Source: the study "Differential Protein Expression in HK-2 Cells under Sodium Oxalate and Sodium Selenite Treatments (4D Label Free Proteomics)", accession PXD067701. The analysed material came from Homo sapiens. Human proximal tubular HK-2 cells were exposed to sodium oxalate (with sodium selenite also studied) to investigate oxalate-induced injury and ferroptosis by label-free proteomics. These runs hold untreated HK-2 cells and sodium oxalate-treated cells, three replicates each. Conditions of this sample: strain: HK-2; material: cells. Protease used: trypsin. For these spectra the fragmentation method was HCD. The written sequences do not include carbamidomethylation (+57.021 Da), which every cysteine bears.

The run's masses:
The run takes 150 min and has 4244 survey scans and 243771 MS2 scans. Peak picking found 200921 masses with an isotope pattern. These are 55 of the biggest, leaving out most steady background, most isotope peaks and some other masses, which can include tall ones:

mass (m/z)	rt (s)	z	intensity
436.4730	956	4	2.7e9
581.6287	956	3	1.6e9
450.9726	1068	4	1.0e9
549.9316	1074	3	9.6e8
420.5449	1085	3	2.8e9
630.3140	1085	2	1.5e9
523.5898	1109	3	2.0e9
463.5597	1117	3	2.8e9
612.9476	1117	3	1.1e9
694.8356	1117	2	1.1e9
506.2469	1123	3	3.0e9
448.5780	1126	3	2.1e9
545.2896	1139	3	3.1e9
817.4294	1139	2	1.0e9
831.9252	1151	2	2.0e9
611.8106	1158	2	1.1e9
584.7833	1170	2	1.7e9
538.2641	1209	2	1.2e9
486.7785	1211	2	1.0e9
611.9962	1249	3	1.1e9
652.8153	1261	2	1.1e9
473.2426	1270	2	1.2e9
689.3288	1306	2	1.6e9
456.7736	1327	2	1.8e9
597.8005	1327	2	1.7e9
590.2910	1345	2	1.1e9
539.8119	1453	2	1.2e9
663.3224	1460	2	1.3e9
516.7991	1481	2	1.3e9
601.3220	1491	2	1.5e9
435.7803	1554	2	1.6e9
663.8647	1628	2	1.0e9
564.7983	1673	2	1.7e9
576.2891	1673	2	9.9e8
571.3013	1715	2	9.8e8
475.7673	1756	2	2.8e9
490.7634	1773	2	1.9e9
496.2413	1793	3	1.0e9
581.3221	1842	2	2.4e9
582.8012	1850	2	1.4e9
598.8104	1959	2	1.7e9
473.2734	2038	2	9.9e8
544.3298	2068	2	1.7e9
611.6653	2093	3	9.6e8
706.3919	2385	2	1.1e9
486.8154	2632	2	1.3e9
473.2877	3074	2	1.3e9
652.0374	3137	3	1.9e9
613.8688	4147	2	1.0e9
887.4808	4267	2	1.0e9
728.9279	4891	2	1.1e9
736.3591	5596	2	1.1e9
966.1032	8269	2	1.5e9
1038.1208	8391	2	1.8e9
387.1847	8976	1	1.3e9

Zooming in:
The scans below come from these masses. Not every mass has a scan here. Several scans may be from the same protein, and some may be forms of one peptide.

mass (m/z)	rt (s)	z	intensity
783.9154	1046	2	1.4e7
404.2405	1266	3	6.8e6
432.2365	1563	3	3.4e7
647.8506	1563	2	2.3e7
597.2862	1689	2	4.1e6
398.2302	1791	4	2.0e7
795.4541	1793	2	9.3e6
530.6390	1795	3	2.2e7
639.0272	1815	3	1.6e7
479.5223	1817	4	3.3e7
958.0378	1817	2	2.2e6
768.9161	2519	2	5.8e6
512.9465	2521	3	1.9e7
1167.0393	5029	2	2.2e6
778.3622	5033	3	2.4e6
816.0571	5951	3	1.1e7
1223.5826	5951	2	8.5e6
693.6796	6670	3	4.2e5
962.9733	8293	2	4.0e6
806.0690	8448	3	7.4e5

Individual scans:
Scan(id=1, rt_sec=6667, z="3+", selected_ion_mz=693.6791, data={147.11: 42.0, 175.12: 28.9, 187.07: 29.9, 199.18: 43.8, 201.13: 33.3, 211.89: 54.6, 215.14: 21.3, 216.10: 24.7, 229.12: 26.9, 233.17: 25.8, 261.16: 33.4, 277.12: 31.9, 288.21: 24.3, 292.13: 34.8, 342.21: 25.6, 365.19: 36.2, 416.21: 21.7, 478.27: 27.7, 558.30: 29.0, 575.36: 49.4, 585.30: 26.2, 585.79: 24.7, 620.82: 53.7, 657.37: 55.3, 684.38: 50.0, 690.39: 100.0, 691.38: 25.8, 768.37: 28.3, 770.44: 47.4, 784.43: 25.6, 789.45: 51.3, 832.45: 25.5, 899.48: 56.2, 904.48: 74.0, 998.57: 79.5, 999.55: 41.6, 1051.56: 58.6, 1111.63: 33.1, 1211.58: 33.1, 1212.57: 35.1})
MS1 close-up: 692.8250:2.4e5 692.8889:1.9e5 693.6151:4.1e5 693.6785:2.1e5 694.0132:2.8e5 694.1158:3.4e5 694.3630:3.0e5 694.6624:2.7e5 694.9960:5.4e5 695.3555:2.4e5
Rank 1: LFYSADAVCFDVDSTVIR isolated at M+1
Match probability: 99%
Alternatives: nothing close
From: Phosphoserine phosphatase (PSPH, P78330)
Interpreted peaks: y(1) at 175.12 | y(2) at 288.21 | y(5) at 575.36 | y(6) at 690.39 | y(7) at 789.45 | y(8) at 904.48 | y(9) at 1051.56 | y(10) at 1211.58 | b(2) at 261.16 | b(7) at 768.37 | a(2) at 233.17

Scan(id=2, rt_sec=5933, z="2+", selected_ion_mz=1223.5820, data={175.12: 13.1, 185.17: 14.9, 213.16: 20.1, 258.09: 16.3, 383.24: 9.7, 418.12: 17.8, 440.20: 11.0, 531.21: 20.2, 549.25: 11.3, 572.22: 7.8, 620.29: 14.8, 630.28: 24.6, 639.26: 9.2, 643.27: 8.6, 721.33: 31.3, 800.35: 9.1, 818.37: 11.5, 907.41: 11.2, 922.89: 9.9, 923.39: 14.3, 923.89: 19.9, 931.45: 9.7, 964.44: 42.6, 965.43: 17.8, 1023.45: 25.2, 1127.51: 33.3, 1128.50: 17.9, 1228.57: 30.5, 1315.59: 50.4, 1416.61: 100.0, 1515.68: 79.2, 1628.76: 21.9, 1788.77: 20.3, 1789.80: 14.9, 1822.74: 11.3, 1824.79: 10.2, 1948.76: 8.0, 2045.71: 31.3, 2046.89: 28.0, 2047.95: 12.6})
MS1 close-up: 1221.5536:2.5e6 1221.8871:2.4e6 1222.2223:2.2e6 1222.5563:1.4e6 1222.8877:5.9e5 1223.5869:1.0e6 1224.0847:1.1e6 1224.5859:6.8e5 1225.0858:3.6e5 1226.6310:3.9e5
Rank 1: LVTSPCCIVTSTYGWTANMER
Match probability: 99%
Alternatives: nothing close
From: Heat shock protein HSP 90-alpha (HSP90AA1, P07900)
Interpreted peaks: y(1) at 175.12 | y(4) at 549.25 | y(5) at 620.29 | y(6) at 721.33 | y(7) at 907.41 | y(8) at 964.44 | y(9) at 1127.51 | y(10) at 1228.57 | y(11) at 1315.59 | y(12) at 1416.61 | y(13) at 1515.68 | y(14) at 1628.76 | y(15) at 1788.77 | y(17)^2 at 1023.45 | b(2) at 213.16 | b(7) at 818.37 | b(8) at 931.45 | b(4)-H2O at 383.24 | b(7)-H2O at 800.35 | a(2) at 185.17 | int(PC) at 258.09 | int(PCCI) at 531.21 | int(PCCIV) at 630.28

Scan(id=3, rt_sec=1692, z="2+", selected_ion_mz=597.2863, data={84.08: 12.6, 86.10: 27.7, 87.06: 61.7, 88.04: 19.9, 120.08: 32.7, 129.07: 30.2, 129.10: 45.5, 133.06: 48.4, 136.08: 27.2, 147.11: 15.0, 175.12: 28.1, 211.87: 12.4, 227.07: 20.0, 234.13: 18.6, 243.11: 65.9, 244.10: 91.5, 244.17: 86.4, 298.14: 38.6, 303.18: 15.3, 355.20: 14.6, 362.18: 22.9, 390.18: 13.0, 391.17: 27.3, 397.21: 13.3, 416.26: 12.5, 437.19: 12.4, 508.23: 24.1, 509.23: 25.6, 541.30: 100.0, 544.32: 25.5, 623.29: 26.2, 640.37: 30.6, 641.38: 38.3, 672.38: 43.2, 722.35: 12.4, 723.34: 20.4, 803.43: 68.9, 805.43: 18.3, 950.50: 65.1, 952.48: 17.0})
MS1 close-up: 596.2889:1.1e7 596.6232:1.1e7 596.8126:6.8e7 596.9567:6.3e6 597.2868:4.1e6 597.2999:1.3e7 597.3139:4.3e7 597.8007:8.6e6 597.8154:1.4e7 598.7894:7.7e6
Rank 1: GVEDAVSEMTR
Match probability: 55%
Alternatives: another sequence or form (prob. 45%)
From: Phosphoserine phosphatase (PSPH, P78330), if the peptide is right
Interpreted peaks: y(1) at 175.12 | y(5) at 623.29 | y(6) at 722.35 | y(3)-NH3 at 390.18 | a(2) at 129.10 | imm(D) at 88.04

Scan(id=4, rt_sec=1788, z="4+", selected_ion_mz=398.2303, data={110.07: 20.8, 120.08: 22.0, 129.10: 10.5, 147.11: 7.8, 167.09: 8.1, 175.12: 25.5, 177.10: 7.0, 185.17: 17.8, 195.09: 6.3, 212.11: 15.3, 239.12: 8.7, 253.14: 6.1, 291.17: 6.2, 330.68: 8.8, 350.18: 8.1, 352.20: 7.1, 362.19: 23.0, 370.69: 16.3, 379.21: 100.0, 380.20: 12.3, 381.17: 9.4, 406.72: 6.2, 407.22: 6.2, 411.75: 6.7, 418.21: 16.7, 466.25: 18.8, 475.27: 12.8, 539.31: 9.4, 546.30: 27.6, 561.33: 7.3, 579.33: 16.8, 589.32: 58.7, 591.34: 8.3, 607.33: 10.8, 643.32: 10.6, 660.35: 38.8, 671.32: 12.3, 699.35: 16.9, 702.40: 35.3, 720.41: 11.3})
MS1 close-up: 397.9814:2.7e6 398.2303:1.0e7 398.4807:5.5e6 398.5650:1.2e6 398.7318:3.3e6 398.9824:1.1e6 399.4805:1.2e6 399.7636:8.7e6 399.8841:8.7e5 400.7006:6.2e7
Rank 1: ELHINLIPNKQDR
Match probability: 99%
Alternatives: nothing close
From: Heat shock protein HSP 90-alpha (HSP90AA1, P07900)
Interpreted peaks: y(1) at 175.12 | y(3) at 418.21 | y(4) at 546.30 | y(5) at 660.35 | y(5)^2 at 330.68 | y(6)^2 at 379.21 | y(6)^3 at 253.14 | b(3) at 380.20 | b(5) at 607.33 | b(6) at 720.41 | y(5)-NH3 at 643.32 | y(6)-NH3^2 at 370.69 | b(3)-H2O at 362.19 | b(4)-H2O at 475.27 | b(5)-H2O at 589.32 | b(6)-H2O at 702.40 | a(3) at 352.20 | a(5) at 579.33 | int(PN) at 212.11 | imm(H) at 110.07

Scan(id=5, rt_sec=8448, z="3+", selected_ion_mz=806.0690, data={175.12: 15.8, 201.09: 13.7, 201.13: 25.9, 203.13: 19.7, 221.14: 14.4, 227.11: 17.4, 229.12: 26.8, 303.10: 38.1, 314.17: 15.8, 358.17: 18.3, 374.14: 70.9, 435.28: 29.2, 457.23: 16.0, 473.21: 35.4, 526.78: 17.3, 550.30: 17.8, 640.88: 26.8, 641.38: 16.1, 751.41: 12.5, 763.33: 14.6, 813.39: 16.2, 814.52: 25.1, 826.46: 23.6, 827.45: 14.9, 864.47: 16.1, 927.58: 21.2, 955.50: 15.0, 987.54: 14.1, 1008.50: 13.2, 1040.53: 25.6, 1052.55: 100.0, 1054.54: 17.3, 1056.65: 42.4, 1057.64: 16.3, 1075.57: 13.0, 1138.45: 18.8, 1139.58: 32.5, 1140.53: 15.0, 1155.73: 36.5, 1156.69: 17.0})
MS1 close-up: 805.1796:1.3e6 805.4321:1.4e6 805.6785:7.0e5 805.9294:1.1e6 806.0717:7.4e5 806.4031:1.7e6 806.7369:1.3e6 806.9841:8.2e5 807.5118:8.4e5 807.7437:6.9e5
Rank 1: VFIMDNCEELIPEYLN(+0.98)FIR
Match probability: 90%
Alternatives: nothing close
From: Heat shock protein HSP 90-alpha (HSP90AA1, P07900)
Interpreted peaks: y(1) at 175.12 | y(3) at 435.28 | y(4) at 550.30 | y(6) at 826.46 | y(7) at 955.50 | y(8) at 1052.55 | y(8)^2 at 526.78 | b(9) at 1138.45

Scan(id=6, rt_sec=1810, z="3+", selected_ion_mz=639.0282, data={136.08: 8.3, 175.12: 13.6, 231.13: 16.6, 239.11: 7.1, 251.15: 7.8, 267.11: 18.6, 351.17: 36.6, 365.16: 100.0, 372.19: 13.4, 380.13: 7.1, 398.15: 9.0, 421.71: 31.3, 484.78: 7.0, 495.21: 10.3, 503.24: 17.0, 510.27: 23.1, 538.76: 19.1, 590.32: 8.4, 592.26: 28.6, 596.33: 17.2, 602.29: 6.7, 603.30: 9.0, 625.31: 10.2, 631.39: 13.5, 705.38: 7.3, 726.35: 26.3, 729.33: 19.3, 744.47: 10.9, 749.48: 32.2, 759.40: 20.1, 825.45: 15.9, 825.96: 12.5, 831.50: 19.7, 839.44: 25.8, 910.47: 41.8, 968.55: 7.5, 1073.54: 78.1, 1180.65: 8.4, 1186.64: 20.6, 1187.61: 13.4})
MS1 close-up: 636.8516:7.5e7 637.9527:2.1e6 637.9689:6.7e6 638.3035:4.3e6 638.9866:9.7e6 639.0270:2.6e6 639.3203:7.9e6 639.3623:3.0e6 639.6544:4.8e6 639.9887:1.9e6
Rank 1: KHLEINPDHSIIETLR
Match probability: 90%
Alternatives: nothing close
From: Heat shock protein HSP 90-alpha (HSP90AA1, P07900)
Interpreted peaks: y(1) at 175.12 | y(5) at 631.39 | y(6) at 744.47 | y(7) at 831.50 | y(8) at 968.55 | y(8)^2 at 484.78 | y(10) at 1180.65 | y(14)^2 at 825.45
Likely also present: HEMPPHIYAITDTAYR [z=3] - b(2) at 267.11 | b(3) at 398.15 | b(4) at 495.21 | y(4) at 510.27 | b(5) at 592.26 | y(6) at 726.35 | y(7) at 839.44 | y(8) at 910.47 | y(9) at 1073.54

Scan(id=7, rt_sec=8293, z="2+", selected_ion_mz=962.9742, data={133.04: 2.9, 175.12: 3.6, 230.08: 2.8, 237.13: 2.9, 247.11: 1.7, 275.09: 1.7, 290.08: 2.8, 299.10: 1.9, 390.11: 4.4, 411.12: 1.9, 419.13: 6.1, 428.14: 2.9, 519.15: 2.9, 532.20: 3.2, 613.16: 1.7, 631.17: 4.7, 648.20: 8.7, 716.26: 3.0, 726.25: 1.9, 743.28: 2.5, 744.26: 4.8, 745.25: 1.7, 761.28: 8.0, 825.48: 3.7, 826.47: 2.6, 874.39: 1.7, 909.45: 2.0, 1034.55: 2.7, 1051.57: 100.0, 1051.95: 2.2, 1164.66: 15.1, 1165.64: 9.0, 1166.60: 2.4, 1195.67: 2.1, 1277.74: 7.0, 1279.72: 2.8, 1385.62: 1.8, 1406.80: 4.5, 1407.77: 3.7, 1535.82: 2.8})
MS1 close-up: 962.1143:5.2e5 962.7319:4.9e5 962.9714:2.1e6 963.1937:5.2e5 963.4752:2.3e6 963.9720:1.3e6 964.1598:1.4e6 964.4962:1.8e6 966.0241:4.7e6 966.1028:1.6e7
Rank 1: DNCEELIPEYLNFIR
Match probability: 99%
Alternatives: nothing close
From: Heat shock protein HSP 90-alpha (HSP90AA1, P07900) (or a close relative)
Interpreted peaks: y(1) at 175.12 | y(6) at 825.48 | y(8) at 1051.57 | y(9) at 1164.66 | y(10) at 1277.74 | y(11) at 1406.80 | y(12) at 1535.82 | b(2) at 230.08 | b(3) at 390.11 | b(4) at 519.15 | b(5) at 648.20 | b(6) at 761.28 | y(8)-NH3 at 1034.55 | b(5)-NH3 at 631.17 | b(6)-H2O at 743.28 | b(6)-NH3 at 744.26 | int(NC) at 275.09 | int(CE) at 290.08 | int(CEE) at 419.13 | imm(C(cam)) at 133.04

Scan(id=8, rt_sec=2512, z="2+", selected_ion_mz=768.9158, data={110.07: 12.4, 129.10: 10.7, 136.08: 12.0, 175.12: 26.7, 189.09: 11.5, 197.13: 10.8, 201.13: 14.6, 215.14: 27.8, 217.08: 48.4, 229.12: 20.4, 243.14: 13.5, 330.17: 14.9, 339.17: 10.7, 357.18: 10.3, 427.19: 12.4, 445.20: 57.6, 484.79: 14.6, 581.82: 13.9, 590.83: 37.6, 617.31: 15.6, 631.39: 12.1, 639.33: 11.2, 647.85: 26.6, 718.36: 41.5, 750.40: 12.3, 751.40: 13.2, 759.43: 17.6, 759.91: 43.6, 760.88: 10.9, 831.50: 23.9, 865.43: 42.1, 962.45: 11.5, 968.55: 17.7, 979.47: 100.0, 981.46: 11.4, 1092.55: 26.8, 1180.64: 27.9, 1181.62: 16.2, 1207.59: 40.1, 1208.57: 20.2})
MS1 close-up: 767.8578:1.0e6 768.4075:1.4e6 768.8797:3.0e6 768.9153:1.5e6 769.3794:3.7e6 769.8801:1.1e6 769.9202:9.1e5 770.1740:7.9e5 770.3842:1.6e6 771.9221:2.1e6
Relative to scan 6, this peptide measures about 378.25 Da lighter. Shared peaks include scan 6's y(1), y(5), y(7), y(8)^2 and y(10).
Rank 1: EINPDHSIIETLR
Match probability: 99%
Alternatives: nothing close
From: Heat shock protein HSP 90-alpha (HSP90AA1, P07900)
Interpreted peaks: y(1) at 175.12 | y(5) at 631.39 | y(7) at 831.50 | y(8)^2 at 484.79 | y(10) at 1180.64 | y(10)^2 at 590.83 | y(11)^2 at 647.85 | b(2) at 243.14 | b(3) at 357.18 | y(10)-H2O^2 at 581.82 | y(11)-NH3^2 at 639.33 | b(3)-H2O at 339.17 | a(2) at 215.14 | precursor-H2O^2 at 759.91 | int(SI) at 201.13 | imm(H) at 110.07

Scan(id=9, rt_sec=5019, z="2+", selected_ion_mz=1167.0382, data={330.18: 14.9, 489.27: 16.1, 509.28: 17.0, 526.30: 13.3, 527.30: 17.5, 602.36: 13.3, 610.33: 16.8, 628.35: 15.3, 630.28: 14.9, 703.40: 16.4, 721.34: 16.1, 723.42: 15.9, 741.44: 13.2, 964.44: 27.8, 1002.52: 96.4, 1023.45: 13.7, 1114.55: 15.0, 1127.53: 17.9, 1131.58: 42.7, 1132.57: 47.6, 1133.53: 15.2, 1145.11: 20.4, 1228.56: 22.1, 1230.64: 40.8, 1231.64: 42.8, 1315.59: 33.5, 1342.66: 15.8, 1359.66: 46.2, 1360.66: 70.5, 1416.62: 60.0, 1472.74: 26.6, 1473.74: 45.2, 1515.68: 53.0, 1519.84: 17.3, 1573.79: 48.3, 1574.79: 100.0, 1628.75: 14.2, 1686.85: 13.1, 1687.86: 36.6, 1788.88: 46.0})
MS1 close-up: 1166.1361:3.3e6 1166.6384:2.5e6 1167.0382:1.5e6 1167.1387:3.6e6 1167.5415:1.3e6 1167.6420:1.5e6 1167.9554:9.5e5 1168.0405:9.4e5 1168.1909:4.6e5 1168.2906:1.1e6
Relative to scan 2, the neutral mass is about 113.09 Da lighter. Shared peaks include that scan's y(6), y(8), y(10), y(11), y(12), y(13), y(14) and y(17)^2.
Rank 1: VTSPCCIVTSTYGWTANMER
Match probability: 90%
Alternatives: nothing close
From: Heat shock protein HSP 90-alpha (HSP90AA1, P07900)
Interpreted peaks: y(6) at 721.34 | y(8) at 964.44 | y(10) at 1228.56 | y(11) at 1315.59 | y(12) at 1416.62 | y(13) at 1515.68 | y(14) at 1628.75 | y(17)^2 at 1023.45

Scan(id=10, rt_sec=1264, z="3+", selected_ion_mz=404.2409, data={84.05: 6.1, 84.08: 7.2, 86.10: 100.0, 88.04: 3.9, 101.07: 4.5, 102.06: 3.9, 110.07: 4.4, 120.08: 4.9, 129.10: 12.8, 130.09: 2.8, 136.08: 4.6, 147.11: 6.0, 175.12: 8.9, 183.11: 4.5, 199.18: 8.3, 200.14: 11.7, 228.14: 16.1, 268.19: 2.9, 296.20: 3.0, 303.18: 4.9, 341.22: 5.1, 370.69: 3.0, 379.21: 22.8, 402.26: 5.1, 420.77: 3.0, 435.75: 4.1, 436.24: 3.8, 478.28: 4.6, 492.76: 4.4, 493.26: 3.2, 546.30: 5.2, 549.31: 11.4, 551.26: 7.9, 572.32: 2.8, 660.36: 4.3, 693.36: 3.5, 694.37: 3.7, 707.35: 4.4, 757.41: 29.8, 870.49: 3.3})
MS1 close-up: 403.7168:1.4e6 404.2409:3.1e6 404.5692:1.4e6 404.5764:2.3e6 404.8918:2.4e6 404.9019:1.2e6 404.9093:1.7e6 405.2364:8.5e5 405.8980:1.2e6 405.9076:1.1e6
Compared with scan 4, this peptide measures about 379.19 Da lighter. Recurring here: scan 4's y(1), y(5) and y(6)^2. Moved by the same mass: scan 4's b(5) to 228.14 (b(2) here), b(6) to 341.22 (b(3) here).
Rank 1: INLIPNKQDR
Match probability: 99%
Alternatives: nothing close
From: Heat shock protein HSP 90-alpha (HSP90AA1, P07900)
Interpreted peaks: y(1) at 175.12 | y(5) at 660.36 | y(6) at 757.41 | y(6)^2 at 379.21 | y(7) at 870.49 | y(7)^2 at 435.75 | y(9)^2 at 549.31 | b(2) at 228.14 | b(3) at 341.22 | y(6)-NH3^2 at 370.69 | a(2) at 200.14 | imm(Q-NH3) at 84.05 | imm(K-NH3) at 84.08 | imm(L/I) at 86.10 | imm(D) at 88.04 | imm(Q) at 101.07

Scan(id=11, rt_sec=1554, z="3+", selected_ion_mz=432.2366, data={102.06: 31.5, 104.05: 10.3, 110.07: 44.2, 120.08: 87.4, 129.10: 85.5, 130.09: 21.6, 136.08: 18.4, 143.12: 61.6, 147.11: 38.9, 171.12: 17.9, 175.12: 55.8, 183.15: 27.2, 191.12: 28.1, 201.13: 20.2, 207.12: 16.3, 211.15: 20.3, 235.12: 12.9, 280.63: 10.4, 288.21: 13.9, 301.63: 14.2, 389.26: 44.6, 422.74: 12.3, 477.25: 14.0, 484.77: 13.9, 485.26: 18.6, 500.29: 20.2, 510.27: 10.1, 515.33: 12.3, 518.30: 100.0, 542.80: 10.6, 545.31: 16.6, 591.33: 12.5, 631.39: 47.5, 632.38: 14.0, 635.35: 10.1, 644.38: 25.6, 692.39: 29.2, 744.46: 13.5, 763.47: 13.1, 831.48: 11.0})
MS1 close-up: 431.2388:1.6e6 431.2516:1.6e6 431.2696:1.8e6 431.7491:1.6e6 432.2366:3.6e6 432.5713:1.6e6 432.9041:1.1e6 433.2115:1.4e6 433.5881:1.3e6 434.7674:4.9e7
Relative to scan 8, the neutral mass is about 242.13 Da lighter. Recurring here: that scan's y(1), y(5) and y(7).
Rank 1: NPDHSIIETLR
Match probability: 99%
Alternatives: nothing close
From: Heat shock protein HSP 90-alpha (HSP90AA1, P07900)
Interpreted peaks: y(1) at 175.12 | y(2) at 288.21 | y(3) at 389.26 | y(4) at 518.30 | y(5) at 631.39 | y(6) at 744.46 | y(7) at 831.48 | y(8)^2 at 484.77 | y(4)-H2O at 500.29 | imm(E) at 102.06 | imm(H) at 110.07

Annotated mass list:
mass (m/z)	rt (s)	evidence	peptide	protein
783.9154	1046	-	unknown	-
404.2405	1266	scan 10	INLIPNKQDR	HSP90AA1
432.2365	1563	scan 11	NPDHSIIETLR	HSP90AA1
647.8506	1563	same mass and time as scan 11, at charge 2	NPDHSIIETLR	HSP90AA1
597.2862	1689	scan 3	GVEDAVSEMTR (uncertain)	PSPH, if the peptide is right
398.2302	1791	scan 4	ELHINLIPNKQDR	HSP90AA1
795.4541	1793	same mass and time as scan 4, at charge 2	ELHINLIPNKQDR	HSP90AA1
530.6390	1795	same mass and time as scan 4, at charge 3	ELHINLIPNKQDR	HSP90AA1
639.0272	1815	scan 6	KHLEINPDHSIIETLR	HSP90AA1
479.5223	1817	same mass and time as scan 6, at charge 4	KHLEINPDHSIIETLR	HSP90AA1
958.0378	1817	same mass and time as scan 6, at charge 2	KHLEINPDHSIIETLR	HSP90AA1
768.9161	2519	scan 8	EINPDHSIIETLR	HSP90AA1
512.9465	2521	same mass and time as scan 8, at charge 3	EINPDHSIIETLR	HSP90AA1
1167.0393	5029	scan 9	VTSPCCIVTSTYGWTANMER	HSP90AA1
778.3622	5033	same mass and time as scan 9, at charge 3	VTSPCCIVTSTYGWTANMER	HSP90AA1
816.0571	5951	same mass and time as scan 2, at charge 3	LVTSPCCIVTSTYGWTANMER	HSP90AA1
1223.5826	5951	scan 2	LVTSPCCIVTSTYGWTANMER	HSP90AA1
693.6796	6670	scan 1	LFYSADAVCFDVDSTVIR isolated at M+1	PSPH
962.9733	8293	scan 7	DNCEELIPEYLNFIR	HSP90AA1 (or a close relative)
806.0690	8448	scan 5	VFIMDNCEELIPEYLN(+0.98)FIR	HSP90AA1

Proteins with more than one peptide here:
- Scans 2, 4, 5, 6, 7, 8, 9, 10 and 11: 9 peptides of Heat shock protein HSP 90-alpha (HSP90AA1, P07900). These scans cover residues 75-87, 368-386, 592-612 and 632-647 of its 732 residues. 1 of the peptides could also come from a close relative.